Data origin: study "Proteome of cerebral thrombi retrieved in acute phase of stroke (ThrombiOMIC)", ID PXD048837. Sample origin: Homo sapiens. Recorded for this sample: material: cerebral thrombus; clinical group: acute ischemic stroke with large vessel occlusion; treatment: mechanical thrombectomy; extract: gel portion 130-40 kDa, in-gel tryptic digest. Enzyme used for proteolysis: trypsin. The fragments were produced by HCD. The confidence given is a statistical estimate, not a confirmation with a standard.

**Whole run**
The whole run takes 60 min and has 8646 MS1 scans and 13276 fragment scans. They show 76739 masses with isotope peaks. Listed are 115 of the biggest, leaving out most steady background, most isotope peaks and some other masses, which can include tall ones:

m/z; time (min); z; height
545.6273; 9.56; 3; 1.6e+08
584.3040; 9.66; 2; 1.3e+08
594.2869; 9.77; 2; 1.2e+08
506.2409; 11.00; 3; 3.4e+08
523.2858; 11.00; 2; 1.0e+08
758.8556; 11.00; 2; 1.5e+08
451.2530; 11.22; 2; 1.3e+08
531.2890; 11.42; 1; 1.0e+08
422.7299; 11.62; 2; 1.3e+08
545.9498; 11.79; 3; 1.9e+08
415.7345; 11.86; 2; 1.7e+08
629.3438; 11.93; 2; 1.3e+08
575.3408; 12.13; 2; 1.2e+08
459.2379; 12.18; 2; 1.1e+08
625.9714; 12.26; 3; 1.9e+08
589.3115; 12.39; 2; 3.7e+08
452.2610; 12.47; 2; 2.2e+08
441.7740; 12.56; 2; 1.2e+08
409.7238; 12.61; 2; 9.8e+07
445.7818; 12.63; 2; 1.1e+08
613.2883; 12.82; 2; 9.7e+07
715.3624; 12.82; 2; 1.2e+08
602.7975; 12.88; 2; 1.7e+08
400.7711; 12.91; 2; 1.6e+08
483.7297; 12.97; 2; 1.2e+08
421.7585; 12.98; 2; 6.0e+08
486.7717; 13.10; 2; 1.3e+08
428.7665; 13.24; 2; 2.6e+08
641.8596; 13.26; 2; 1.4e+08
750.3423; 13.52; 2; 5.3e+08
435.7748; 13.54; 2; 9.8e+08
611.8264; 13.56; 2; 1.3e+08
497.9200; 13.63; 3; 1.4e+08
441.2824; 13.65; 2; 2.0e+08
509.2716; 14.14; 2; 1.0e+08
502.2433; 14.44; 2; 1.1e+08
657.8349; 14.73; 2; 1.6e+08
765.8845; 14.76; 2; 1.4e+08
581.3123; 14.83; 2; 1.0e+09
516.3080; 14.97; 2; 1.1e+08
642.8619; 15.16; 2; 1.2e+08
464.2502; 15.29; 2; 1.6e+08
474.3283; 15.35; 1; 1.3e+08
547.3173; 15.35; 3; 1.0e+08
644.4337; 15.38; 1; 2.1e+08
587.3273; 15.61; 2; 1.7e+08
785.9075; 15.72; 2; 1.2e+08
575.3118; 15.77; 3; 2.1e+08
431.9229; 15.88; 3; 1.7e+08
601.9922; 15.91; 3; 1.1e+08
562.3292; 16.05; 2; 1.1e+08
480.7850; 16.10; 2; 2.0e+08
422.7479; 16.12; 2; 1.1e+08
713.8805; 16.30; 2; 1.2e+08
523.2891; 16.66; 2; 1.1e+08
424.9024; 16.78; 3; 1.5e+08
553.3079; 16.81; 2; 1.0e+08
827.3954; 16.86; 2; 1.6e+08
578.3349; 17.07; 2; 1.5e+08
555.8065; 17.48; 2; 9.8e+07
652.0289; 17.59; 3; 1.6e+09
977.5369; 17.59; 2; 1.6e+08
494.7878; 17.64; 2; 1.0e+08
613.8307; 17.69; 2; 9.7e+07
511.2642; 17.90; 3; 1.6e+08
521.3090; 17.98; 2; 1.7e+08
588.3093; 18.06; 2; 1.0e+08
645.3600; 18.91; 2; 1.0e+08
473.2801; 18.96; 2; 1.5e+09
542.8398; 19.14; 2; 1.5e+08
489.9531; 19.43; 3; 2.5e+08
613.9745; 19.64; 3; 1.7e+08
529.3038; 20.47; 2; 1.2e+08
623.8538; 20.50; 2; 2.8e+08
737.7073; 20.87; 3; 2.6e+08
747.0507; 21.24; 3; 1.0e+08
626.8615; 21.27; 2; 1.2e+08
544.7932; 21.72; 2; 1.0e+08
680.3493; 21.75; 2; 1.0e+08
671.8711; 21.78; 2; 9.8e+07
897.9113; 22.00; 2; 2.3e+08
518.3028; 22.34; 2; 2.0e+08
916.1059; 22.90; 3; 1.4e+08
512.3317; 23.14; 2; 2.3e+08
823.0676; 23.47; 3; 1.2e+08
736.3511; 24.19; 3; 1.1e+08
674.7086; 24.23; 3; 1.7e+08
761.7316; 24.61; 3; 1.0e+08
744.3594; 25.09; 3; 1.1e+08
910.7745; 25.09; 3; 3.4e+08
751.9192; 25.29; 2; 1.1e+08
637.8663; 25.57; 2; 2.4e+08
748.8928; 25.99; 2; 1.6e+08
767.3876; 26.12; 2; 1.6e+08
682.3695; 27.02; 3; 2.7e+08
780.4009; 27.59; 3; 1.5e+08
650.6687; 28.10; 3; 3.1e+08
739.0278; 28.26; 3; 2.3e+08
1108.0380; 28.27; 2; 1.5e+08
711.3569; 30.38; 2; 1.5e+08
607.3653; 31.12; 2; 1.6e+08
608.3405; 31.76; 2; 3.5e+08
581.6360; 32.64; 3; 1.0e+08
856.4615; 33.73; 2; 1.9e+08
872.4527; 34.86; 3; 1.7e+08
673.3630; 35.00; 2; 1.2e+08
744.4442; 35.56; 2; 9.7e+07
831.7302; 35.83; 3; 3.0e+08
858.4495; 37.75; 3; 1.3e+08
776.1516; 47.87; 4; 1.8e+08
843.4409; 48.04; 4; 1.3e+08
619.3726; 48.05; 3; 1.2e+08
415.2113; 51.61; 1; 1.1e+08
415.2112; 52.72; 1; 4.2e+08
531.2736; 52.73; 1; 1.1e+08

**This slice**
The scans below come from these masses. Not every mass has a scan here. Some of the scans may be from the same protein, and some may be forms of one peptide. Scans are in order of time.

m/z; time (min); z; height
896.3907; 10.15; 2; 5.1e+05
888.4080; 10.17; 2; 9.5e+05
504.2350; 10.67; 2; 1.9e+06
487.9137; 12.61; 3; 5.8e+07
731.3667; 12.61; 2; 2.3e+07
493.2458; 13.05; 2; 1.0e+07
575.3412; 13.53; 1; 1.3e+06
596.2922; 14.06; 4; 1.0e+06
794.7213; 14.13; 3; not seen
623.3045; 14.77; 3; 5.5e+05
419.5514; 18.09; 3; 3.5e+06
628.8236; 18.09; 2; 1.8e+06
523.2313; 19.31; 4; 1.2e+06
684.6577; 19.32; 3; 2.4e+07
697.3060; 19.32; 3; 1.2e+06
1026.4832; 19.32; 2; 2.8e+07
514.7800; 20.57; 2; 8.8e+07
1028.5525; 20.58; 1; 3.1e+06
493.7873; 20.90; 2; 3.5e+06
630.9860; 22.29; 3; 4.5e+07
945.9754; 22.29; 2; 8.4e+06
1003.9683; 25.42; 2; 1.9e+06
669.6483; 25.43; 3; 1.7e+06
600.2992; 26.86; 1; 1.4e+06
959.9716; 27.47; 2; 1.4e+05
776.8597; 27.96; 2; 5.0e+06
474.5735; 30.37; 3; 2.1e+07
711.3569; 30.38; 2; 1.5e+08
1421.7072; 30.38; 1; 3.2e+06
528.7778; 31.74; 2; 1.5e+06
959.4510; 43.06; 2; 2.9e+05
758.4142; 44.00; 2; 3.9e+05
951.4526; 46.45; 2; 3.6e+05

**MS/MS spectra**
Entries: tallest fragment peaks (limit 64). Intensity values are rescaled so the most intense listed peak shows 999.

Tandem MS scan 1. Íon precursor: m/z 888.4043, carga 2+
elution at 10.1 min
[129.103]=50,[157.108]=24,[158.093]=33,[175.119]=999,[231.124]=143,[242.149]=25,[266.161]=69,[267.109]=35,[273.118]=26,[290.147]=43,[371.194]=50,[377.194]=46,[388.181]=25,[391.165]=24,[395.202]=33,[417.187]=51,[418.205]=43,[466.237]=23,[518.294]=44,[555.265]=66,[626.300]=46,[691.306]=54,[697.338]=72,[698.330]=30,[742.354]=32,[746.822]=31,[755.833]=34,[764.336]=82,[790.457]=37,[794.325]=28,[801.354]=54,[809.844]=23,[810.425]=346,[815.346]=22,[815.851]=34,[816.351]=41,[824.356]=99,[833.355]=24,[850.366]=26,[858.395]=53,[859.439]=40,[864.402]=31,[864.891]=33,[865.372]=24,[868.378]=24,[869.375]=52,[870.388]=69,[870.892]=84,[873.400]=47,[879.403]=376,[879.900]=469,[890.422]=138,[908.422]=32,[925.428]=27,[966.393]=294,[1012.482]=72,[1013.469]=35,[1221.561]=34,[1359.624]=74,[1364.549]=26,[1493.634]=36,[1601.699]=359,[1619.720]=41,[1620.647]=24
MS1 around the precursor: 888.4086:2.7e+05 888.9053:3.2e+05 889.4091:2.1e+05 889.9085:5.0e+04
Peak assignments: y1-H2O at 157.108 | y1-NH3 at 158.093 | y1 at 175.119 | b2 at 266.161 | int. HE at 267.109 | y2-NH3 at 273.118 | y2 at 290.147 | b3-H2O at 377.194 | b3 at 395.202 | y3 at 418.205 | b4 at 466.237 | y4 at 555.265 | y5 at 626.300 | y12++ at 691.306 | y6 at 697.338 | b6 at 742.354 | y13-H2O++ at 746.822 | y13++ at 755.833 | b14++ at 801.354 | y7 at 810.425 | y14-H2O++ at 815.346 | y14-NH3++ at 815.851 | y14-NH3++ isotope at 816.351 | y14++ at 824.356 | precursor-H2O++ at 879.403 | precursor-NH3++ at 879.900 | b8 at 966.393 | b11 at 1221.561 | y13-NH3 at 1493.634 | b14 at 1601.699
Possible peptides:
1) KHEAFESDLAAHQDR with a sodium ion in place of a proton (+21.982 Da) (unlocalised): 90%

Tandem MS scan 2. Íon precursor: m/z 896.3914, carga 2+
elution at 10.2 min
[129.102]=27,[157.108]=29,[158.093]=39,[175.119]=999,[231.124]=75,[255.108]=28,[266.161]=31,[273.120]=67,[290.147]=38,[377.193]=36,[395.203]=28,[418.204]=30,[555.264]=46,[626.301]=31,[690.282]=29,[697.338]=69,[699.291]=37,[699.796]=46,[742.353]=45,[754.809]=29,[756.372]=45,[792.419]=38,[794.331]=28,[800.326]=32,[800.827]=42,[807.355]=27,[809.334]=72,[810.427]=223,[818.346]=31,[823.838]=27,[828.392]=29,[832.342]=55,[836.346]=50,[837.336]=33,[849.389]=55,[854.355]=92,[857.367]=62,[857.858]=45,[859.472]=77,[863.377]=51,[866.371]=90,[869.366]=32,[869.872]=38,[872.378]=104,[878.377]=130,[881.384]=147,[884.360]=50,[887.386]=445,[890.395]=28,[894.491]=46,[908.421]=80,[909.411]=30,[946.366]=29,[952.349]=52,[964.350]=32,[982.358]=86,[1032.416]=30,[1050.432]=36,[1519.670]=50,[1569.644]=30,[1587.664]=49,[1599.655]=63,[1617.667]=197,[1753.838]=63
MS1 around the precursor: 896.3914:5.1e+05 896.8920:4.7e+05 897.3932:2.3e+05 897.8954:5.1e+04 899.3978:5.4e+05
Peak assignments: none made
Possible peptides: no reliable match

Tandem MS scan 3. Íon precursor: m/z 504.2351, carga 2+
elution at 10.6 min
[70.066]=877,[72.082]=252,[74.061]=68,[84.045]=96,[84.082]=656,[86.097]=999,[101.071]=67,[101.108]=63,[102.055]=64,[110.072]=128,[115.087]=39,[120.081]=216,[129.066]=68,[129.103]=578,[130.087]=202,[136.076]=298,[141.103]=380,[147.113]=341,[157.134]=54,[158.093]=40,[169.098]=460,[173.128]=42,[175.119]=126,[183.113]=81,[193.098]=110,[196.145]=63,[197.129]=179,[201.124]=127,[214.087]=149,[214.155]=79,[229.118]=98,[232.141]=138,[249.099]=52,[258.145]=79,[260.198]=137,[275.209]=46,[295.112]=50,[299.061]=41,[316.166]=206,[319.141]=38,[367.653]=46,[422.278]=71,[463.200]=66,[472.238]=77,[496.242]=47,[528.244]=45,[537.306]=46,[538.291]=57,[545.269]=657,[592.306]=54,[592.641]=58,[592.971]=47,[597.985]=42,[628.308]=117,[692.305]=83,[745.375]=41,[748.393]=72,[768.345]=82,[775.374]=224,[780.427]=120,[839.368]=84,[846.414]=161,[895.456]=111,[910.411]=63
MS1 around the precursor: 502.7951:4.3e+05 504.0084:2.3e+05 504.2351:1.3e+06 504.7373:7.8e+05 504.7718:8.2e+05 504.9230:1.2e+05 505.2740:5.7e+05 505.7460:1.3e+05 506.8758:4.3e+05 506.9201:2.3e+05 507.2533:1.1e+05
Peak assignments: imm. P at 70.066 | imm. E-H2O at 84.045 | imm. E at 102.055 | imm. F at 120.081 | a2 at 141.103 | y1-NH3 at 158.093 | b2 at 169.098 | y1 at 175.119 | y2 at 232.141 | b3 at 316.166 | b4 at 463.200 | precursor-CH4SO++ at 472.238 | y5-NH3 at 528.244 | y5 at 545.269 | y6-CH4SO at 628.308 | y6 at 692.305 | y7-CH4SO at 775.374 | y7 at 839.368 | y8-CH4SO at 846.414 | y8 at 910.411
Possible peptides:
1) PAFM[Oxidation]PSEGR: 99%

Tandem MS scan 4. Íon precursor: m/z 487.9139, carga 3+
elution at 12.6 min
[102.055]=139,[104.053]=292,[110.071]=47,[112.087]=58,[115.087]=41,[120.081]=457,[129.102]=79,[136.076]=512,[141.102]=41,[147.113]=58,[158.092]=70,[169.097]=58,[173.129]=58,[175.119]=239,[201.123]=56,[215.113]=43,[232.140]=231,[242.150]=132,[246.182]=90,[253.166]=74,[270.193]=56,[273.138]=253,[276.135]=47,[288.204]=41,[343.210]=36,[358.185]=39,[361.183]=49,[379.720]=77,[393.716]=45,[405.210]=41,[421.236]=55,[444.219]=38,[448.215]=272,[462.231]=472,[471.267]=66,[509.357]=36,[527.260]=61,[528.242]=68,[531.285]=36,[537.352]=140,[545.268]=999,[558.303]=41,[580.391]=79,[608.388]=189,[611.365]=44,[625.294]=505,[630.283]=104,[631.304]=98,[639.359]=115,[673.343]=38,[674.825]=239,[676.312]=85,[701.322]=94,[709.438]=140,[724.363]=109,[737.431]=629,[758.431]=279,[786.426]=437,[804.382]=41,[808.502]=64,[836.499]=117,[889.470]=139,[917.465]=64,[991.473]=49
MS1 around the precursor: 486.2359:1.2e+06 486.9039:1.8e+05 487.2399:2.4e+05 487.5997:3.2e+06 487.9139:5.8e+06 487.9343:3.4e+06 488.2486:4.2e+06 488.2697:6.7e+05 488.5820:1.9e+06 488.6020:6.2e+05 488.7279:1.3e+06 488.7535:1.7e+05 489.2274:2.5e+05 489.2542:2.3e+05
Compared with scan 3, the neutral mass is about 454.26 Da heavier. The peaks in common include scan 3's y1, y2 and y5. Moved by the same mass: scan 3's b4 to 917.465 (b8 here).
Peak assignments: imm. E at 102.055 | imm. M at 104.053 | imm. R-NH3 at 112.087 | imm. F at 120.081 | int. PA-CO at 141.102 | y1-NH3 at 158.092 | int. PA at 169.097 | a2 at 173.129 | y1 at 175.119 | b2 at 201.123 | y2-NH3 at 215.113 | y2 at 232.140 | y5++ at 273.138 | int. SNR at 358.185 | y3 at 361.183 | b7++ at 393.716 | y4 at 448.215 | b4 at 471.267 | y5-H2O at 527.260 | y5-NH3 at 528.242 | y5 at 545.268 | a6 at 611.365 | y11++ at 631.304 | b6 at 639.359 | y12++ at 674.825 | y6 at 676.312 | a7 at 758.431 | b7 at 786.426 | a8 at 889.470 | b8 at 917.465 | y9 at 991.473
Possible peptides:
1) LSNRPAFMPSEGR: 99%

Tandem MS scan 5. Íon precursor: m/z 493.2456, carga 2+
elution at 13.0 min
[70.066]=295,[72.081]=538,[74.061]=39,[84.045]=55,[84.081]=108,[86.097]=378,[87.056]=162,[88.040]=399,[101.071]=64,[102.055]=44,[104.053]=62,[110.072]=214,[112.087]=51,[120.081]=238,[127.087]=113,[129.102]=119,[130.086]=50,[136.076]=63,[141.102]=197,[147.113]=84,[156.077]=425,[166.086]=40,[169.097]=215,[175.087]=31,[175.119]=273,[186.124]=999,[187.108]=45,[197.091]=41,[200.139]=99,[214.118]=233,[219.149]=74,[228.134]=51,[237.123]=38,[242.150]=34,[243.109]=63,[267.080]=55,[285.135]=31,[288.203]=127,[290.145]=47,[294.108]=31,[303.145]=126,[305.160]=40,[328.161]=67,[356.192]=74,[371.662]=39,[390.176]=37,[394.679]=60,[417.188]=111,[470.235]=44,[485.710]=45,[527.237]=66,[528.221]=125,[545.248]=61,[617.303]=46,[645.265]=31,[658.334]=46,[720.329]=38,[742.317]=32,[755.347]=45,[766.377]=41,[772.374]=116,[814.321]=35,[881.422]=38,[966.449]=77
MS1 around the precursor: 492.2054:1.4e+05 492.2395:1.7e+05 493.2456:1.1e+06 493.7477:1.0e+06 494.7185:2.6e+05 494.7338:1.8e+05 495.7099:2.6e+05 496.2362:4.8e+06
Peak assignments: imm. V at 72.081 | imm. Q-NH3 at 84.045 | imm. L/I at 86.097 | a1 at 87.056 | imm. Q at 101.071 | imm. H at 110.072 | imm. F at 120.081 | y1 at 156.077 | a2 at 186.124 | b2-NH3 at 197.091 | int. NI-CO at 200.139 | b2 at 214.118 | int. NI at 228.134 | int. IQ at 242.150 | int. QN at 243.109 | y2-H2O at 285.135 | y2 at 303.145 | b3 at 328.161 | int. NIQ at 356.192 | int. QNF at 390.176 | y3 at 417.188 | int. NIQN at 470.235 | y4-H2O at 527.237 | y4-NH3 at 528.221 | y4 at 545.248 | y5 at 658.334 | y6-NH3 at 755.347 | y6 at 772.374
Possible peptides:
1) NVNIQNFH: 99%

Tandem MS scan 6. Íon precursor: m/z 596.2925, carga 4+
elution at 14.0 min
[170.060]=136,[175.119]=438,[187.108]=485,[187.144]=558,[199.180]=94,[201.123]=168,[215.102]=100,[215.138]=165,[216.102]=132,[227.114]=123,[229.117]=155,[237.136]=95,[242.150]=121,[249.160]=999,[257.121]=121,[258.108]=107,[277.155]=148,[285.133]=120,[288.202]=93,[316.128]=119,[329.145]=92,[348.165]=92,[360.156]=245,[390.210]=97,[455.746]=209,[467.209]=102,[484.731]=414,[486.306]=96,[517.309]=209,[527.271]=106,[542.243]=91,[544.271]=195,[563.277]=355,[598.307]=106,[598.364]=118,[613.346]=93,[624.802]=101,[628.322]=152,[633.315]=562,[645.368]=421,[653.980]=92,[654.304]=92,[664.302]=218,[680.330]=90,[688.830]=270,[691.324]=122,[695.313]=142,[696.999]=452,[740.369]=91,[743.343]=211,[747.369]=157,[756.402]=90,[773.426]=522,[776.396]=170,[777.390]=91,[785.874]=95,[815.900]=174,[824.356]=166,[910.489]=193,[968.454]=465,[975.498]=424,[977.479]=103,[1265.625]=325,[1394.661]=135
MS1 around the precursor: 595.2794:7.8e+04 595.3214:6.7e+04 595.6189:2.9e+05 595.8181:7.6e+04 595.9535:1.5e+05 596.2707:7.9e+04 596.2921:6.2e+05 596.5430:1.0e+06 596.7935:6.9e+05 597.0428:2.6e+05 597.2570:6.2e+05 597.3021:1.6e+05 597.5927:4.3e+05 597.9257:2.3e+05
Peak assignments: y1 at 175.119 | a2 at 249.160 | b2 at 277.155 | int. QEA at 329.145 | y7++ at 455.746 | y4 at 517.309 | y13+++ at 544.271 | y10-NH3++ at 624.802 | y10++ at 633.315 | y5 at 645.368 | y11-H2O++ at 688.830 | y18+++ at 740.369 | y12++ at 747.369 | y6-NH3 at 756.402 | y6 at 773.426 | y13++ at 815.900 | y7 at 910.489 | y10 at 1265.625 | y11 at 1394.661
Possible peptides:
1) YLQEAFHVEPEEHQQTLQR: 99%

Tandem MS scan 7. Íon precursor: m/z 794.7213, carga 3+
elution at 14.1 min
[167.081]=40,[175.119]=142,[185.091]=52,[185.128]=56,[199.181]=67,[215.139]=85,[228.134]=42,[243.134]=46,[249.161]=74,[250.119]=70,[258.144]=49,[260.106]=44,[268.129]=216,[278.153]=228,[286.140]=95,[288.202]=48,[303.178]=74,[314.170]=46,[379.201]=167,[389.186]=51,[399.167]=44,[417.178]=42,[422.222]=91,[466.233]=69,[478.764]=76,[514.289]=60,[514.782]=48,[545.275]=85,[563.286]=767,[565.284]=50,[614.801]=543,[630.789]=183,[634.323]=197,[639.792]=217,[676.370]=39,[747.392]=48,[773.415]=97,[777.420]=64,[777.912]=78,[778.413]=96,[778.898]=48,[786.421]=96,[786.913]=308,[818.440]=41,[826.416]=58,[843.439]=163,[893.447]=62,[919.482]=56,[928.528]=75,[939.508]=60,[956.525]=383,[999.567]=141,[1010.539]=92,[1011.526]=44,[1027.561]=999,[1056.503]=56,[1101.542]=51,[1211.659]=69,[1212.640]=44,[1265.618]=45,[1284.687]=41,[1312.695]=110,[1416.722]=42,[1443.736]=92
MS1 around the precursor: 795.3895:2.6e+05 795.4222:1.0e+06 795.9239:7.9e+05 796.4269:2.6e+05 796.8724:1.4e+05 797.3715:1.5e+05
Same neutral mass as scan 6, at another charge and at about the same time. The peaks in common include scan 6's y1, y6 and y10.
Peak assignments: y1 at 175.119 | a2 at 249.161 | y2 at 303.178 | y6 at 773.415 | y7-NH3 at 893.447 | y18-NH3++ at 1101.542 | y10 at 1265.618
Possible peptides:
1) YLQEAFHVEPEEHQQTLQR: 60%

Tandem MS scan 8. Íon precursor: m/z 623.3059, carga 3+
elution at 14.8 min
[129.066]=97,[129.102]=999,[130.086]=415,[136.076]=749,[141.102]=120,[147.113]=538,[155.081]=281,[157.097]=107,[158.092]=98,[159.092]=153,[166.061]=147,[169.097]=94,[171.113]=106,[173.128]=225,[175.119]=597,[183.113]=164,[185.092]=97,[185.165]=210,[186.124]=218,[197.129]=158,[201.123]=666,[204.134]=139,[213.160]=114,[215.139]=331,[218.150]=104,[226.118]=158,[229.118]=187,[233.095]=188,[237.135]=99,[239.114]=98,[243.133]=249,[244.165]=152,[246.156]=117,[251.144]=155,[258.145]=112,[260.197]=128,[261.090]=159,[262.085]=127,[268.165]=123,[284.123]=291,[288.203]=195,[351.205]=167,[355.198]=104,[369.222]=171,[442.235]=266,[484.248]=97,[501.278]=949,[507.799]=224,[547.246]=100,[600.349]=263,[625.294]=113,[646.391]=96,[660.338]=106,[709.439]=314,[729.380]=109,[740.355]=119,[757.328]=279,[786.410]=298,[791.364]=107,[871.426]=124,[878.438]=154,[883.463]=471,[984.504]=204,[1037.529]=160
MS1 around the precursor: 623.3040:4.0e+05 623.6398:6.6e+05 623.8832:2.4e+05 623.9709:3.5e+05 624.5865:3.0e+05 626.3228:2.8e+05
Peak assignments: y1-NH3 at 158.092 | y1 at 175.119 | a2 at 201.123 | b2 at 229.118 | y4++ at 251.144 | int. GLS at 258.145 | int. PGL at 268.165 | int. EPG at 284.123 | int. PGLS at 355.198 | y8++ at 442.235 | y4-NH3 at 484.248 | y4 at 501.278 | y5 at 600.349 | y7 at 786.410 | y8 at 883.463
Possible peptides:
1) EVPGLSGSEEPGEVPQTR: 90%

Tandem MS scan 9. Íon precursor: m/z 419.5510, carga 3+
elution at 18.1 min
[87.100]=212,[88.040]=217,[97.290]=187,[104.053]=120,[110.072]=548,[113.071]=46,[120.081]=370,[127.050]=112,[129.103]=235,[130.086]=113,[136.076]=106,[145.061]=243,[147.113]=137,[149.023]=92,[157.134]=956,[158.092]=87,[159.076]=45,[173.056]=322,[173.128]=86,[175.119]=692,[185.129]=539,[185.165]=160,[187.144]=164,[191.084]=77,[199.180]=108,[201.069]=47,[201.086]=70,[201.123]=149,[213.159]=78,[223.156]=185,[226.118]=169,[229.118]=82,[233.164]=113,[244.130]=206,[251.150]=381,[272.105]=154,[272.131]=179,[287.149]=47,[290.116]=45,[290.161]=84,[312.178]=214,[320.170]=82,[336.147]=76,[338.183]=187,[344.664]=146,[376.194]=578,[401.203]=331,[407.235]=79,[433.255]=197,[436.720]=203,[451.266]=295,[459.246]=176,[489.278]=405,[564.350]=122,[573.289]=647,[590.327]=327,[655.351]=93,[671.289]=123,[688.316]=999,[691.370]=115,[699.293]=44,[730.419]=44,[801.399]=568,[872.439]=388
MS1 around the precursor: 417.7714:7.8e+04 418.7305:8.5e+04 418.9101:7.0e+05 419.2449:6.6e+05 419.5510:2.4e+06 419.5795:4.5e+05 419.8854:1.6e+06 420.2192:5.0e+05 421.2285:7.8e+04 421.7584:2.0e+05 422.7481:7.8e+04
Peak assignments: a1 at 88.040 | imm. H at 110.072 | imm. F at 120.081 | a2 at 145.061 | int. LA-CO at 157.134 | y1-NH3 at 158.092 | b2 at 173.056 | y1 at 175.119 | int. LA at 185.129 | int. VL-CO at 185.165 | int. LD-CO at 201.123 | int. VL at 213.159 | int. LD at 229.118 | a3 at 244.130 | y4++ at 287.149 | y2 at 312.178 | y5-NH3++ at 336.147 | y5++ at 344.664 | y6++ at 401.203 | y7++ at 436.720 | y3 at 459.246 | y4 at 573.289 | y5-NH3 at 671.289 | y5 at 688.316 | y6 at 801.399 | y7 at 872.439
Possible peptides:
1) DGVLALDNFHR: 99%
Likely co-fragmented peptide: HLSLLTTLSNR, charge 3, m/z 418.91; its peaks: b2 at 251.150 | b3 at 338.183 | y3 at 376.194 | b4 at 451.266 | y4 at 489.278 | b5 at 564.350 | y5 at 590.327 | y6 at 691.370

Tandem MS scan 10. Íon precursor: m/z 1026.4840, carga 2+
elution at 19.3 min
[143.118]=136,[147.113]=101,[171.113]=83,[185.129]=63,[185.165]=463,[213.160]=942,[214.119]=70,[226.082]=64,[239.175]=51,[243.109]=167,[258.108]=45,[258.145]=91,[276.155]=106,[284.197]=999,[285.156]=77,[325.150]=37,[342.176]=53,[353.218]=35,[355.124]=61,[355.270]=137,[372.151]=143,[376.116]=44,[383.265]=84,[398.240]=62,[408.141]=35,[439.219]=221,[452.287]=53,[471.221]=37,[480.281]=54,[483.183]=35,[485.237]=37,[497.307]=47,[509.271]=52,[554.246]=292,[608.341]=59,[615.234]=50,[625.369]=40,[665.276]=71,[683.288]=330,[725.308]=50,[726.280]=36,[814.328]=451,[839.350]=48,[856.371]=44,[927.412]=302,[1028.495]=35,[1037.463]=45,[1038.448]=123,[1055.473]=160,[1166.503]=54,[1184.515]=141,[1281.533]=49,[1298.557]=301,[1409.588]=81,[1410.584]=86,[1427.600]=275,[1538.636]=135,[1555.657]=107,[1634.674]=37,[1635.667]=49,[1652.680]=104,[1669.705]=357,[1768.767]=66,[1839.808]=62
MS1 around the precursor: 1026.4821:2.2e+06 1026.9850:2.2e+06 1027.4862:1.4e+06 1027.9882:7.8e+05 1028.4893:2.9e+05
Peak assignments: int. AV-CO at 143.118 | y1 at 147.113 | int. AV at 171.113 | int. LA at 185.129 | a2 at 185.165 | b2 at 213.160 | int. VN at 214.119 | int. NQ at 243.109 | int. QE at 258.108 | y2-H2O at 258.145 | y2 at 276.155 | b3 at 284.197 | int. AVN at 285.156 | int. VNQ at 342.176 | a4 at 355.270 | int. NQE at 372.151 | int. MED at 376.116 | b4 at 383.265 | int. LAVN at 398.240 | int. EDY at 408.141 | y3 at 439.219 | int. VNQE at 471.221 | b5-NH3 at 480.281 | int. NEQL at 485.237 | b5 at 497.307 | y4 at 554.246 | b6-NH3 at 608.341 | b6 at 625.369 | y5-H2O at 665.276 | y5 at 683.288 | y6 at 814.328 | y7 at 927.412 | y8-H2O at 1037.463 | y8-NH3 at 1038.448 | y8 at 1055.473 | y9-H2O at 1166.503 | y9 at 1184.515 | y10-NH3 at 1281.533 | y10 at 1298.557 | y11-H2O at 1409.588 | y11-NH3 at 1410.584 | y11 at 1427.600 | y12-NH3 at 1538.636 | y12 at 1555.657 | y13-NH3 at 1652.680 | y13 at 1669.705 | y14 at 1768.767 | y15 at 1839.808
Possible peptides:
1) VLAVNQENEQLMEDYEK: 99%

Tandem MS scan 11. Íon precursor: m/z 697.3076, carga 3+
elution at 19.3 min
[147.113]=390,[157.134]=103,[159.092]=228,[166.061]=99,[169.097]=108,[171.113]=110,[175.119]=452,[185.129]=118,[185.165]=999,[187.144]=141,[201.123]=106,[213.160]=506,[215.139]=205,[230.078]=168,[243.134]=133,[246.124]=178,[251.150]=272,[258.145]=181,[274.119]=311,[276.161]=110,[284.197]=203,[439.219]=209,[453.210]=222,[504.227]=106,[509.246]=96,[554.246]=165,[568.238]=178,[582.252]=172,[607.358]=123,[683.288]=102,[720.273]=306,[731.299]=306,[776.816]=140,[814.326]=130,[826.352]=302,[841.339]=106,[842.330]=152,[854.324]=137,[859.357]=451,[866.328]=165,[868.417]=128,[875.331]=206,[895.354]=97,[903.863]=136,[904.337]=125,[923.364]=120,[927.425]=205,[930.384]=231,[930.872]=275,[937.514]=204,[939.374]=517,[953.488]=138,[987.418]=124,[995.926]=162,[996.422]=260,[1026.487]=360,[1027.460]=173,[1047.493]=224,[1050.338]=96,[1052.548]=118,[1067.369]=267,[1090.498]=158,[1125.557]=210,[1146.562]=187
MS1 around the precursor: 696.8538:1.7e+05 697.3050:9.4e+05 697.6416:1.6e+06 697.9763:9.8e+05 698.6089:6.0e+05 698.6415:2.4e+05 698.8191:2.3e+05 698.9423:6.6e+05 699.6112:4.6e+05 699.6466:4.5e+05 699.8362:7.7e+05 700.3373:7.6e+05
Compared with scan 10, this peptide measures about 37.95 Da heavier. Shared peaks include that scan's b2, b3, y1, y3, y4, y5 and y6.
Peak assignments: y1 at 147.113 | a2 at 185.165 | b2 at 213.160 | y2-H2O at 258.145 | b3 at 284.197 | y3 at 439.219 | y4 at 554.246 | b6-H2O at 607.358 | y5 at 683.288 | y6 at 814.326 | y13++ at 854.324 | y14-NH3++ at 895.354 | y14++ at 903.863 | y15-H2O++ at 930.384 | y15-NH3++ at 930.872 | y15++ at 939.374 | y16-NH3++ at 987.418 | y16++ at 995.926 | y16++ isotope at 996.422
Possible peptides:
1) VLAVNQENEQLMEDYEK and a calcium ion in place of two protons (+37.947 Da), position not fixed by the fragments: 90%

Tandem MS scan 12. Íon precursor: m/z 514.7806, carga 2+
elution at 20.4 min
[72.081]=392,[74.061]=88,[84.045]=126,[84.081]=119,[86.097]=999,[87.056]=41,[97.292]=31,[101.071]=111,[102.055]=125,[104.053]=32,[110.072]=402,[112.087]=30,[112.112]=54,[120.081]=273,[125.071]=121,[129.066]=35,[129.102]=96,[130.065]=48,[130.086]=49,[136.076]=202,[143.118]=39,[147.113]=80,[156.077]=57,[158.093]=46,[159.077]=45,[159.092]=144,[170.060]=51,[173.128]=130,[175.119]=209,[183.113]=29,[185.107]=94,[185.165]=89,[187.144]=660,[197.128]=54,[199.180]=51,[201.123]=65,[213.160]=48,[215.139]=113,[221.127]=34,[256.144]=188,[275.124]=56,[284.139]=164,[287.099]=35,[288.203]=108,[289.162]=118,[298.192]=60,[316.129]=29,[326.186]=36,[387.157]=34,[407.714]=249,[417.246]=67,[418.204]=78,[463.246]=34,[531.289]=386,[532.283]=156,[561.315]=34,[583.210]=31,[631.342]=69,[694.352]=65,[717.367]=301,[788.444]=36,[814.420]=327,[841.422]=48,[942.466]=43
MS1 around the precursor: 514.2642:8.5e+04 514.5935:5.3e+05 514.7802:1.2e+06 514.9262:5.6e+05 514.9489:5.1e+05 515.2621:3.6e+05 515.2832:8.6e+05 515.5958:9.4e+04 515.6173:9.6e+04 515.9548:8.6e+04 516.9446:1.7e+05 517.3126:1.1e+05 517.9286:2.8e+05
Peak assignments: a1 at 74.061 | imm. E-H2O at 84.045 | imm. L/I at 86.097 | imm. N at 87.056 | imm. E at 102.055 | imm. R-NH3 at 112.087 | y1-NH3 at 158.093 | imm. W at 159.092 | y1 at 175.119 | a2 at 187.144 | b2-H2O at 197.128 | b2 at 215.139 | int. PW-CO at 256.144 | int. PW at 284.139 | y2 at 289.162 | y6++ at 407.714 | y3 at 418.204 | y4 at 531.289 | y5 at 717.367 | y6 at 814.420
Possible peptides:
1) TIPWLENR: 99%

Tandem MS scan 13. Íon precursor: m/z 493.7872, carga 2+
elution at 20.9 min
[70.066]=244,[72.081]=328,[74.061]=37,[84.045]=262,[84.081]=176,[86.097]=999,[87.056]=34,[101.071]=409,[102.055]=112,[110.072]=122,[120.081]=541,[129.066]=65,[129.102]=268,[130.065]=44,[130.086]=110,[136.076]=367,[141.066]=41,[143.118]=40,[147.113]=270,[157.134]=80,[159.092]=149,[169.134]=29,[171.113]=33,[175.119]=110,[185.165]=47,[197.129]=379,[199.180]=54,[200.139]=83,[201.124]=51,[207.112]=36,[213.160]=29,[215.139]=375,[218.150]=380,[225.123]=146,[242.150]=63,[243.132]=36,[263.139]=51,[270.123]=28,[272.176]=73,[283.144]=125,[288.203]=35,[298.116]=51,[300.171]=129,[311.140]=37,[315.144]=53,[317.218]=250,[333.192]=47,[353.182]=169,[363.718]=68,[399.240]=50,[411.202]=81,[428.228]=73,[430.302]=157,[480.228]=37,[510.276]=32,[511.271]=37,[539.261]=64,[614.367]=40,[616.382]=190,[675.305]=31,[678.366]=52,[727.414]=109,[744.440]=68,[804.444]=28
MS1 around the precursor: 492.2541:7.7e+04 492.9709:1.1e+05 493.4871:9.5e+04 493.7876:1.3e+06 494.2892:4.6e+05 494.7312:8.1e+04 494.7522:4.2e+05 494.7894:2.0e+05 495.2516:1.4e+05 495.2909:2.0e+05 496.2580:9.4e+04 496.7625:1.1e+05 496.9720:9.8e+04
Peak assignments: imm. V at 72.081 | imm. E-H2O at 84.045 | imm. K-NH3 at 84.081 | imm. L/I at 86.097 | imm. Q at 101.071 | a1 at 102.055 | y1-H2O at 129.102 | y1-NH3 at 130.086 | int. VA-CO at 143.118 | y1 at 147.113 | imm. W at 159.092 | int. VA at 171.113 | int. LV-CO at 185.165 | y2-H2O at 200.139 | y2-NH3 at 201.124 | int. LV at 213.160 | a2 at 215.139 | y2 at 218.150 | b2-H2O at 225.123 | int. LQ at 242.150 | b2 at 243.132 | int. WL-CO at 272.176 | int. WL at 300.171 | int. QW at 315.144 | y3 at 317.218 | b3-H2O at 353.182 | int. WLV at 399.240 | int. LQW at 428.228 | y4 at 430.302 | b4-H2O at 539.261 | y5 at 616.382 | y6-NH3 at 727.414 | y6 at 744.440
Possible peptides:
1) ELQWLVAK: 99%

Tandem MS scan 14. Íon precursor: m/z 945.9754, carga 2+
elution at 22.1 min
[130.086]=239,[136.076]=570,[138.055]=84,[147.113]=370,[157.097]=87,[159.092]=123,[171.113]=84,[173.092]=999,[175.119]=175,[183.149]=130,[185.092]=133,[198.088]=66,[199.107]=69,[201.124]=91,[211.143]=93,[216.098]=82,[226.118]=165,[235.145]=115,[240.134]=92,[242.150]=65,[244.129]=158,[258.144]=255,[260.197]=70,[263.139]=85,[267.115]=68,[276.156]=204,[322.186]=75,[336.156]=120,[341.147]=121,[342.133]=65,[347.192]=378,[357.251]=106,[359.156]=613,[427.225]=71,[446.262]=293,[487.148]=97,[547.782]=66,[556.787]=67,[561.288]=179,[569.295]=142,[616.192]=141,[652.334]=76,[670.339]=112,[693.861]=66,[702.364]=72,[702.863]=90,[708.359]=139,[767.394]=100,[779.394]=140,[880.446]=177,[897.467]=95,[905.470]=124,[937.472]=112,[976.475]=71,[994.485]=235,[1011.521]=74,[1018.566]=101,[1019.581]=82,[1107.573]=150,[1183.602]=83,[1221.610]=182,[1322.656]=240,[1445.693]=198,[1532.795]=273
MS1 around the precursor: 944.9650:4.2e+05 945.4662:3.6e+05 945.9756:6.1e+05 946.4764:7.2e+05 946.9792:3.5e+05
Peak assignments: y1-NH3 at 130.086 | y1 at 147.113 | int. VA at 171.113 | int. TA at 173.092 | int. PL-CO at 183.149 | int. TN-H2O at 198.088 | int. PL at 211.143 | int. TN at 216.098 | b2-H2O at 226.118 | b2 at 244.129 | y2-H2O at 258.144 | y2 at 276.156 | b3-H2O at 341.147 | b3-NH3 at 342.133 | y3 at 347.192 | b3 at 359.156 | y4 at 446.262 | b10-H2O++ at 547.782 | b10++ at 556.787 | y5 at 561.288 | b5 at 569.295 | b6-H2O at 652.334 | b6 at 670.339 | y6 at 708.359 | y7 at 779.394 | y8 at 880.446 | b8 at 897.467 | precursor-NH3++ at 937.472 | y9-H2O at 976.475 | y9 at 994.485 | b9 at 1011.521 | y10 at 1107.573 | b11 at 1183.602 | y11 at 1221.610 | y12 at 1322.656 | b13 at 1445.693 | y14 at 1532.795
Possible peptides:
1) KDDPLTNLNTAFDVAEK: 99%

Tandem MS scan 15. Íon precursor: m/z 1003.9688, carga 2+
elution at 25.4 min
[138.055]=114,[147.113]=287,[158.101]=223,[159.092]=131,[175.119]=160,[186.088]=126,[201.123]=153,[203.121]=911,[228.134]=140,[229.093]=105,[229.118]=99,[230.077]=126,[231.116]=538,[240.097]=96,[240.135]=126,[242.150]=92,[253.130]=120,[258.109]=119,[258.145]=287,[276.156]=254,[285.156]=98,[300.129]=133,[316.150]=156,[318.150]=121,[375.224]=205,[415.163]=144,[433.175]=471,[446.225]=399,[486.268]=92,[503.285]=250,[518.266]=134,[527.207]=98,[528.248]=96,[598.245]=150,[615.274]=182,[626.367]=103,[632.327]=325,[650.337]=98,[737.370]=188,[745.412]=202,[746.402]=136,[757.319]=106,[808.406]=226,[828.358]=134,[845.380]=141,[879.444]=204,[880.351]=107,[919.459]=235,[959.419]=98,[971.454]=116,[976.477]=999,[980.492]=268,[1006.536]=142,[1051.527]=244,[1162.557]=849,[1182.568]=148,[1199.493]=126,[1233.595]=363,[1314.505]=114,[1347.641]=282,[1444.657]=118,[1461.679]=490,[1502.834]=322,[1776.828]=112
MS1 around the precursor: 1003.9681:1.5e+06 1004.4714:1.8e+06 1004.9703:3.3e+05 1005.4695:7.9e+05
Peak assignments: y1 at 147.113 | imm. W at 159.092 | int. NA at 186.088 | int. DI-CO at 201.123 | a2 at 203.121 | int. IN at 228.134 | int. NN at 229.093 | int. DI at 229.118 | b2 at 231.116 | int. EQ-H2O at 240.097 | int. EQ at 258.109 | y2-H2O at 258.145 | y2 at 276.156 | int. NNA at 300.129 | int. SDI at 316.150 | b3 at 318.150 | y3 at 375.224 | b4-H2O at 415.163 | b4 at 433.175 | y4 at 503.285 | b5-H2O at 528.248 | y5 at 632.327 | y6 at 745.412 | b7-NH3 at 757.319 | b8-NH3 at 828.358 | b8 at 845.380 | y7 at 919.459 | y8 at 976.477 | y9 at 1162.557 | y10 at 1233.595 | y11 at 1347.641 | y12-NH3 at 1444.657 | y12 at 1461.679 | y15 at 1776.828
Possible peptides:
1) MVSDINNAWGC[Propionamide]LEQVEK: 99%

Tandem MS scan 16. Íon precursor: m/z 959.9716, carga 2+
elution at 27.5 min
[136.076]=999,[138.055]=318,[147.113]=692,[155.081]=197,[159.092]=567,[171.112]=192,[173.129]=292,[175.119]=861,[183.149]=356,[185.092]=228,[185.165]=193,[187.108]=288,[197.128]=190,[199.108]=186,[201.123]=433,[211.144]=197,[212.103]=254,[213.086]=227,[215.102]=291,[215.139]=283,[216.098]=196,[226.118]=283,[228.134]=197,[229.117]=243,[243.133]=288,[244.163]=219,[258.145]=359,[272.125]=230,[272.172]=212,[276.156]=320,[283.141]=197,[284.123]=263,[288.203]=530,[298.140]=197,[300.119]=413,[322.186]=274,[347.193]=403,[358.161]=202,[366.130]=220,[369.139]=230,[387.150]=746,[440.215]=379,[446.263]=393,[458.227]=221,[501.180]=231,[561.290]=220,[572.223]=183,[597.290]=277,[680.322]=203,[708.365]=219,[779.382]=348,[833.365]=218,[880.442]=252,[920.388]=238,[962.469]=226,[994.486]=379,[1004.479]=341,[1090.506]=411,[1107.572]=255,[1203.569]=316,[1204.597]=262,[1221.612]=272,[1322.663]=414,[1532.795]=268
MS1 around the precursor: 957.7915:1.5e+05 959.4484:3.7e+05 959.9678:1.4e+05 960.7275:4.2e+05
Compared with scan 14, this peptide measures about 27.99 Da heavier. The peaks in common include scan 14's y5, y6, y8, y9, y10, y11, y12 and y14. Shifted by that mass: scan 14's b2 to 272.125, b3 to 387.150, b5 to 597.290.
Peak assignments: y1 at 147.113 | y2-H2O at 258.145 | b2 at 272.125 | y2 at 276.156 | y3 at 347.193 | b3-H2O at 369.139 | b3 at 387.150 | y4 at 446.263 | y5 at 561.290 | b5 at 597.290 | b6-H2O at 680.322 | y6 at 708.365 | y8 at 880.442 | y9 at 994.486 | y10 at 1107.572 | y11-NH3 at 1204.597 | y11 at 1221.612 | y12 at 1322.663 | y14 at 1532.795
Possible peptides:
1) [Formyl]-KDDPLTNLNTAFDVAEK: 90%

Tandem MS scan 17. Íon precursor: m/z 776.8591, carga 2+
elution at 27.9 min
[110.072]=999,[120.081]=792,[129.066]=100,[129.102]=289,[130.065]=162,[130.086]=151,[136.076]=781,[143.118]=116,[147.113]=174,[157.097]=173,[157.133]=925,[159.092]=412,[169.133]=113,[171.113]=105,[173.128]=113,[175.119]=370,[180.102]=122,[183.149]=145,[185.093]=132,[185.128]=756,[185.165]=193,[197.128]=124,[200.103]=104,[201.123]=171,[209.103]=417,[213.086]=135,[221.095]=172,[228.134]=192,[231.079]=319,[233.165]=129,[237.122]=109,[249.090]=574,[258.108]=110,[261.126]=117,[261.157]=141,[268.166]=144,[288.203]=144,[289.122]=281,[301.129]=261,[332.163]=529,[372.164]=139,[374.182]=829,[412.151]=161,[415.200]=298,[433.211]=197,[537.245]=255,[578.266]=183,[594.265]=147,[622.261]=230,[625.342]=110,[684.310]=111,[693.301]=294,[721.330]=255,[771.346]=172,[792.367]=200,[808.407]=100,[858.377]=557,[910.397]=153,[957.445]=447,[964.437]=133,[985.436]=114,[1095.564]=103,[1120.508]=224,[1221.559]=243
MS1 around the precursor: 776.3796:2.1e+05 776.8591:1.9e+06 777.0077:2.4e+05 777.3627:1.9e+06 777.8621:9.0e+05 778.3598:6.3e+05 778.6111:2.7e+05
Peak assignments: imm. H at 110.072 | imm. F at 120.081 | imm. Y at 136.076 | a2 at 157.133 | b2 at 185.128 | int. HA at 209.103 | int. M[Oxidation]T-CO at 221.095 | int. M[Oxidation]T-H2O at 231.079 | y2 at 237.122 | int. M[Oxidation]T at 249.090 | int. IM[Oxidation] at 261.126 | b3-CH4SO at 268.166 | int. YH at 301.129 | b3 at 332.163 | int. YHA at 372.164 | y3 at 374.182 | int. M[Oxidation]TY at 412.151 | b4-H2O at 415.200 | b4 at 433.211 | y4 at 537.245 | b5-H2O at 578.266 | y5 at 684.310 | y6 at 771.346 | y7 at 858.377 | y8 at 957.445 | y9 at 1120.508 | y10 at 1221.559
Possible peptides:
1) AIM[Oxidation]TYVSSFYHAF: 99%

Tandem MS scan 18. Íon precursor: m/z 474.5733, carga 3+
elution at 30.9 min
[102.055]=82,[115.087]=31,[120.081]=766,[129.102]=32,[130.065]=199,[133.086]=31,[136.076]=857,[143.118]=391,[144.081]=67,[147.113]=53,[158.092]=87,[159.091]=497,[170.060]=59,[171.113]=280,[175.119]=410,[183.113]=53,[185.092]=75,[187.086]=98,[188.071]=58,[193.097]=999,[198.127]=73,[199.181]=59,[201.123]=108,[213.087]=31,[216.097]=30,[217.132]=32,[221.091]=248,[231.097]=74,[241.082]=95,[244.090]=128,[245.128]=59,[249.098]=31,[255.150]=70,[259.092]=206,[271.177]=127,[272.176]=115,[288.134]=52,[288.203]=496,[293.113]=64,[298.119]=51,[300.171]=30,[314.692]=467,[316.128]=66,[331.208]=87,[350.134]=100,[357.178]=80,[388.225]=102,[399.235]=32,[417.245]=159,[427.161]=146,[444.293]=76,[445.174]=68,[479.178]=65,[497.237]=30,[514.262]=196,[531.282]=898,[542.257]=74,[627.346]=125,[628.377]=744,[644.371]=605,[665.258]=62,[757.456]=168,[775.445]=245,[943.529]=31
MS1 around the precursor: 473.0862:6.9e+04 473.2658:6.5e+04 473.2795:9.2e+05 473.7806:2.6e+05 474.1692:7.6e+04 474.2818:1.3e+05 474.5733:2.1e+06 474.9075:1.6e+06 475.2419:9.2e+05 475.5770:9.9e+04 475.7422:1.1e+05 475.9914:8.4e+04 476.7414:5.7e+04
Peak assignments: imm. E at 102.055 | imm. Y at 136.076 | y1-NH3 at 158.092 | imm. W at 159.091 | y1 at 175.119 | a2 at 193.097 | int. NE-CO at 216.097 | b2 at 221.091 | int. EE-CO at 231.097 | int. EE-H2O at 241.082 | int. NE at 244.090 | int. EE at 259.092 | y2-NH3 at 271.177 | int. WL-CO at 272.176 | int. EW-CO at 288.134 | y2 at 288.203 | int. YE at 293.113 | int. EW-H2O at 298.119 | int. WL at 300.171 | int. EW at 316.128 | b3 at 350.134 | int. LNE at 357.178 | y3-H2O at 399.235 | y3 at 417.245 | int. EEW-H2O at 427.161 | int. EEW at 445.174 | b4 at 479.178 | y4-NH3 at 514.262 | y4 at 531.282 | y5-NH3 at 627.346 | y5 at 644.371 | b5 at 665.258 | y6 at 757.456 | y7 at 943.529
Possible peptides:
1) GYEEWLLNEIR: 99%

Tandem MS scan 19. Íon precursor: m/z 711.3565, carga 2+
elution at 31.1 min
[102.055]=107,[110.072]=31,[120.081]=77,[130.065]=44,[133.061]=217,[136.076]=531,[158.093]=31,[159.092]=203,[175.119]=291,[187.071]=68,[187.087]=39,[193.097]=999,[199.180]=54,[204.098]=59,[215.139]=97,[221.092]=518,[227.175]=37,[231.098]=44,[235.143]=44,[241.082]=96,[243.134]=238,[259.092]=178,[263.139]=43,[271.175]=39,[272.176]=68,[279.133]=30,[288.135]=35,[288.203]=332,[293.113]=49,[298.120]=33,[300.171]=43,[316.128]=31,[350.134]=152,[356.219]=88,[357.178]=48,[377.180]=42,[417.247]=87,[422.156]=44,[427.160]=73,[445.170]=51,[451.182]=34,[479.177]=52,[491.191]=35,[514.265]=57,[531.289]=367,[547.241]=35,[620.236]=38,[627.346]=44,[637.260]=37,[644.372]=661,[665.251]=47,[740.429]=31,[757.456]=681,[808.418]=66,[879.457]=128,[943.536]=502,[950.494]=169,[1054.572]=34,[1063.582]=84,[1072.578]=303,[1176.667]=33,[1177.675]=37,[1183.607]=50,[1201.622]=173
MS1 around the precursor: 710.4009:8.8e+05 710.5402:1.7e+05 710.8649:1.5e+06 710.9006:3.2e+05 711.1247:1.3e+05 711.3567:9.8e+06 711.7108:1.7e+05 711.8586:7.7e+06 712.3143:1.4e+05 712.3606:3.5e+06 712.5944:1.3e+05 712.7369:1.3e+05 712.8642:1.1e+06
Same neutral mass as scan 18, in a different charge state and at about the same time. The peaks in common include that scan's b5, y1, y2, y3, y4, y5, y6 and y7.
Peak assignments: imm. E at 102.055 | imm. Y at 136.076 | y1-NH3 at 158.093 | imm. W at 159.092 | y1 at 175.119 | a2 at 193.097 | int. LL-CO at 199.180 | int. EI-CO at 215.139 | b2 at 221.092 | int. LL at 227.175 | int. EE-CO at 231.098 | int. EE-H2O at 241.082 | int. EI at 243.134 | int. EE at 259.092 | y2-NH3 at 271.175 | int. WL-CO at 272.176 | int. EW-CO at 288.135 | y2 at 288.203 | int. YE at 293.113 | int. EW-H2O at 298.120 | int. WL at 300.171 | int. EW at 316.128 | b3 at 350.134 | int. LNE at 357.178 | y3 at 417.247 | int. YEE at 422.156 | int. EEW-H2O at 427.160 | int. EEW at 445.170 | a4 at 451.182 | b4 at 479.177 | y4-NH3 at 514.265 | y4 at 531.289 | y5-NH3 at 627.346 | a5 at 637.260 | y5 at 644.372 | b5 at 665.251 | y6-NH3 at 740.429 | y6 at 757.456 | y7 at 943.536 | y8-H2O at 1054.572 | y8 at 1072.578 | y9-H2O at 1183.607 | y9 at 1201.622
Possible peptides:
1) GYEEWLLNEIR: 99%

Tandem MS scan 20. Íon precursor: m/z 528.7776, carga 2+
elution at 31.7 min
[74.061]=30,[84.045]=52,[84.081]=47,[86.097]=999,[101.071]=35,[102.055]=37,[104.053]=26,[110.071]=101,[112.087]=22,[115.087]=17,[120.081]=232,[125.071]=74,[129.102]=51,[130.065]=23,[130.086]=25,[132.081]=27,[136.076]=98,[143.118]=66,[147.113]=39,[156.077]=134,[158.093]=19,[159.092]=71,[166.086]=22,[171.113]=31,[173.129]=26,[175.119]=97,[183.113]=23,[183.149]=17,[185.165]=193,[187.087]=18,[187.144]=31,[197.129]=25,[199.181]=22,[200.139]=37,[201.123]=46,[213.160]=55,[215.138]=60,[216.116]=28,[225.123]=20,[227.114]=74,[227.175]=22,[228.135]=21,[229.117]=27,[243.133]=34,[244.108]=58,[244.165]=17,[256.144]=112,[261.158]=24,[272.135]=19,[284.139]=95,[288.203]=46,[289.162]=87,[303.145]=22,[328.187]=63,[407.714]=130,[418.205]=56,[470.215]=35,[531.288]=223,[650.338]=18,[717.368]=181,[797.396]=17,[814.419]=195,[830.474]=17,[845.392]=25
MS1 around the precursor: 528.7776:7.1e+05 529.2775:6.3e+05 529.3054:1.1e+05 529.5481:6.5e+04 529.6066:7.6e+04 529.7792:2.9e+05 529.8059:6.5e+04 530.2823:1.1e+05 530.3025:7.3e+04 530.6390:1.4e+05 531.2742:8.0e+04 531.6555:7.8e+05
Relative to scan 12, the neutral mass is about 27.99 Da heavier. Shared peaks include that scan's y1, y2, y3, y4, y5, y6 and y6++. Moved by the same mass: scan 12's b2 to 243.133.
Peak assignments: imm. T at 74.061 | imm. E-H2O at 84.045 | imm. L/I at 86.097 | a1 at 102.055 | imm. R-NH3 at 112.087 | y1-NH3 at 158.093 | imm. W at 159.092 | y1 at 175.119 | a2 at 215.138 | b2-H2O at 225.123 | b2 at 243.133 | int. PW-CO at 256.144 | y2-NH3 at 272.135 | int. PW at 284.139 | y2 at 289.162 | y6++ at 407.714 | y3 at 418.205 | y4 at 531.288 | y5 at 717.368 | y6-NH3 at 797.396 | y6 at 814.419
Possible peptides:
1) [Formyl]-TIPWLENR: 70%
2) T[Formyl]IPWLENR: 15%
Too few site-determining ions to place the modification firmly.

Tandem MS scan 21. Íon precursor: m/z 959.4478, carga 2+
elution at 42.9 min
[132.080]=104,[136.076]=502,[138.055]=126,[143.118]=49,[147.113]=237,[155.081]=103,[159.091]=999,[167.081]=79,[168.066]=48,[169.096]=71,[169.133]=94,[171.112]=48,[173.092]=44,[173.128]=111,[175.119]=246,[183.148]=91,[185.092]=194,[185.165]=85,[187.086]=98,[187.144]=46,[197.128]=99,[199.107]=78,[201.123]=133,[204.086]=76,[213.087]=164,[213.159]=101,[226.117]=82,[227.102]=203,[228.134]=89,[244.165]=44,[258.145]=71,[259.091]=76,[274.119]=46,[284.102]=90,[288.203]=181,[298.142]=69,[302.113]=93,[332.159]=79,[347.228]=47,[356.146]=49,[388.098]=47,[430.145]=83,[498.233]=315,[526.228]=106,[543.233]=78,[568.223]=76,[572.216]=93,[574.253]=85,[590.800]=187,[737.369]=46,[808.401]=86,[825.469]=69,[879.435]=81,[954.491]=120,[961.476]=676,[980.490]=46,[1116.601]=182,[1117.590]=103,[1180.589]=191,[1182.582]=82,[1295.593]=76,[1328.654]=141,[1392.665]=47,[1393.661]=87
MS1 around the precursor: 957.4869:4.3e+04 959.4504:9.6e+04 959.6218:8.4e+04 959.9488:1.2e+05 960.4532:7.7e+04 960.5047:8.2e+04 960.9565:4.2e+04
Peak assignments: y1 at 147.113 | imm. W at 159.091 | a2 at 197.128 | y3 at 347.228 | int. PEE at 356.146 | a4 at 498.233 | b4 at 526.228 | int. PDPEE at 568.223 | int. PEEAF at 574.253 | y10++ at 590.800 | y8 at 954.491 | y10 at 1180.589 | y12 at 1392.665
Possible peptides:
1) [Gln->pyro-Glu]-QLDWPDPEEAFM[Oxidation]ITVK: 90%

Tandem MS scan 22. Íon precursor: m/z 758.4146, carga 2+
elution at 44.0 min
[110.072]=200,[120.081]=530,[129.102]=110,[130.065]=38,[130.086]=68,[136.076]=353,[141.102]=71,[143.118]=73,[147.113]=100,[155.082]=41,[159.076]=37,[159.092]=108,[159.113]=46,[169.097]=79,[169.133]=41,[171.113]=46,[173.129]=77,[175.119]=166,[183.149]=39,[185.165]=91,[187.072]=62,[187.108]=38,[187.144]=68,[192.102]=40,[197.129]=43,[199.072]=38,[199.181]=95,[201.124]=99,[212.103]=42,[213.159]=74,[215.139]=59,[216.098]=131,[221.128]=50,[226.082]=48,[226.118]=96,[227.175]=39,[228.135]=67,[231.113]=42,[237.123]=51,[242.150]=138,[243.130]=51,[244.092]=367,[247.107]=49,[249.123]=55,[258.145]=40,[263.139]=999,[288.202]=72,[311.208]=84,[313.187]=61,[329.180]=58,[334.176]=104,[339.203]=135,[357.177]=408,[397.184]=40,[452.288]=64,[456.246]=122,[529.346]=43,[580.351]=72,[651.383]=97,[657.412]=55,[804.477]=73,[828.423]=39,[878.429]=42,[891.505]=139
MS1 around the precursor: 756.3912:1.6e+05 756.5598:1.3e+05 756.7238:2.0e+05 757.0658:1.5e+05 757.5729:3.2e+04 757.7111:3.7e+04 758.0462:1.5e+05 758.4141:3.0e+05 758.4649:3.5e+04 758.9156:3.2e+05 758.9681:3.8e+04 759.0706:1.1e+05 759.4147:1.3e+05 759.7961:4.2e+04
Peak assignments: imm. F at 120.081 | int. PA-CO at 141.102 | int. GI-CO at 143.118 | int. PA at 169.097 | int. GI at 171.113 | int. IV-CO at 185.165 | int. IL-CO at 199.181 | int. IV at 213.159 | a2 at 216.098 | b2-H2O at 226.082 | int. PAG at 226.118 | int. IL at 227.175 | int. LQ at 242.150 | b2 at 244.092 | y2 at 263.139 | int. LQA at 313.187 | a3 at 329.180 | y3 at 334.176 | int. PAGI at 339.203 | b3 at 357.177 | int. PAGIL at 452.288 | b4 at 456.246 | b8 at 828.423
Possible peptides:
1) NEIVFPAGILQAPF: 55%

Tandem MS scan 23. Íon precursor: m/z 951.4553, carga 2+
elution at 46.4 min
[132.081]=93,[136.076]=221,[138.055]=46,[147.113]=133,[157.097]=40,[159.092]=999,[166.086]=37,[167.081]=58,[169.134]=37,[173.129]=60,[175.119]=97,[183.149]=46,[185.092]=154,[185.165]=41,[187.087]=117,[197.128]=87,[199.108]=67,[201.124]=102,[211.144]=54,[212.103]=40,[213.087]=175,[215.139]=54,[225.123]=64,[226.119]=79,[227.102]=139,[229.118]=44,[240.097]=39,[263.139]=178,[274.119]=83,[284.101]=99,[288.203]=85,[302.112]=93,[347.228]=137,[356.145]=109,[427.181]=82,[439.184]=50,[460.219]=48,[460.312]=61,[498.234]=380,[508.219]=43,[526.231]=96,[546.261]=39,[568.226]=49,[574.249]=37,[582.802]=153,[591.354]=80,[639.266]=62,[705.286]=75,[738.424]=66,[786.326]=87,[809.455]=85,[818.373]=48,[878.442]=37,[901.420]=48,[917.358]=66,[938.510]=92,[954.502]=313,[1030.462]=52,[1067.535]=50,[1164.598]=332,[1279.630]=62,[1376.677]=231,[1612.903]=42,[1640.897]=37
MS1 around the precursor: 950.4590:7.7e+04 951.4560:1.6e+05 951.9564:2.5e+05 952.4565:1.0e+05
Against scan 21, the neutral mass is about 15.99 Da lighter. Recurring here: scan 21's b4, y1 and y3. Shifted by that mass, divided by the ion's charge: that scan's y8 to 938.510, y10 to 1164.598, y10++ to 582.802, y12 to 1376.677.
Peak assignments: y1 at 147.113 | imm. W at 159.092 | int. TV-CO at 173.129 | int. PD-CO at 185.092 | a2 at 197.128 | int. PE-CO at 199.108 | int. TV at 201.124 | int. PD at 213.087 | int. IT at 215.139 | b2 at 225.123 | int. PE at 227.102 | int. LD at 229.118 | int. DW-CO at 274.119 | int. DW at 302.112 | y3 at 347.228 | int. PEE at 356.145 | int. PEEA at 427.181 | int. PDPE at 439.184 | y4 at 460.312 | a4 at 498.234 | b4-H2O at 508.219 | b4 at 526.231 | int. PDPEE at 568.226 | int. PEEAF at 574.249 | y10++ at 582.802 | y5 at 591.354 | int. PDPEEA at 639.266 | y6 at 738.424 | y7 at 809.455 | y8 at 938.510 | y9 at 1067.535 | y10 at 1164.598 | y11 at 1279.630 | y12 at 1376.677
Possible peptides:
1) [Gln->pyro-Glu]-QLDWPDPEEAFMITVK: 99%

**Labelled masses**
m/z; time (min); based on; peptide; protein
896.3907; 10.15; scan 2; no label; -
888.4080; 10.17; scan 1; KHEAFESDLAAHQDR + a sodium ion in place of a proton (+21.982 Da) (site open); ACTN1 (or a close relative)
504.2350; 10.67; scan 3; PAFM[Oxidation]PSEGR; ACTN1
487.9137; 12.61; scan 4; LSNRPAFMPSEGR; ACTN1
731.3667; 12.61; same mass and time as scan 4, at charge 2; LSNRPAFMPSEGR; ACTN1
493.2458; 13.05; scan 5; NVNIQNFH; ACTN1 (or a close relative)
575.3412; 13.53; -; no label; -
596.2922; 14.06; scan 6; YLQEAFHVEPEEHQQTLQR; UNC13D
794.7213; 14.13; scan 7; YLQEAFHVEPEEHQQTLQR (uncertain); UNC13D, if the peptide is right
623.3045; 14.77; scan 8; EVPGLSGSEEPGEVPQTR; UNC13D
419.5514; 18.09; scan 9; DGVLALDNFHR; UNC13D
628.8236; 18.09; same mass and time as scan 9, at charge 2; DGVLALDNFHR; UNC13D
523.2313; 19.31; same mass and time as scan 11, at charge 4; VLAVNQENEQLMEDYEK plus a calcium ion in place of two protons (+37.947 Da), site not determined; ACTN1
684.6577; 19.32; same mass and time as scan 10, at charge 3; VLAVNQENEQLMEDYEK; ACTN1
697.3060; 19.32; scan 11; VLAVNQENEQLMEDYEK + a calcium ion in place of two protons (+37.947 Da) (site open); ACTN1
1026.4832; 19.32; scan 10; VLAVNQENEQLMEDYEK; ACTN1
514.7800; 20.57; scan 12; TIPWLENR; ACTN1 (or a close relative)
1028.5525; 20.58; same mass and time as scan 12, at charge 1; TIPWLENR; ACTN1 (or a close relative)
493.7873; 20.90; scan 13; ELQWLVAK; UNC13D
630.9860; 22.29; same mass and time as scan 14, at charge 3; KDDPLTNLNTAFDVAEK; ACTN1
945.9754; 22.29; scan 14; KDDPLTNLNTAFDVAEK; ACTN1
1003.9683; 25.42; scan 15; MVSDINNAWGC[Propionamide]LEQVEK; ACTN1
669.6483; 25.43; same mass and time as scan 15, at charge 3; MVSDINNAWGC[Propionamide]LEQVEK; ACTN1
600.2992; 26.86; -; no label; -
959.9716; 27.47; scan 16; [Formyl]-KDDPLTNLNTAFDVAEK; ACTN1
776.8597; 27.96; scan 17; AIM[Oxidation]TYVSSFYHAF; ACTN1 (or a close relative)
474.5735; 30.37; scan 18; GYEEWLLNEIR; ACTN1 (or a close relative)
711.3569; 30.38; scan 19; GYEEWLLNEIR; ACTN1 (or a close relative)
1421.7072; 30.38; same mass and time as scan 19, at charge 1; GYEEWLLNEIR; ACTN1 (or a close relative)
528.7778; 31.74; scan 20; [Formyl]-TIPWLENR (site uncertain); ACTN1 (or a close relative)
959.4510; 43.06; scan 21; [Gln->pyro-Glu]-QLDWPDPEEAFM[Oxidation]ITVK; UNC13D
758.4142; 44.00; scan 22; NEIVFPAGILQAPF (uncertain); ECE1 (or a close relative), if the peptide is right
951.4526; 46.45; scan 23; [Gln->pyro-Glu]-QLDWPDPEEAFMITVK; UNC13D

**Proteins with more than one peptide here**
- Scans 1, 3, 4, 5, 10, 11, 12, 14, 15, 16, 17, 18, 19 and 20: 10 peptides of Alpha-actinin-1 (ACTN1, P12814). These scans cover residues 163-170, 198-214, 237-249, 265-281, 293-300, 347-387 and 436-450 of its 892 residues. 5 of the peptides could also come from a close relative.
- Scans 6, 8, 9, 13, 21 and 23: 5 peptides of Protein unc-13 homolog D (UNC13D, Q70J99). These scans cover residues 84-102, 528-535, 577-587, 646-661 and 1024-1041 of its 1090 residues. Scan 7 may belong here too.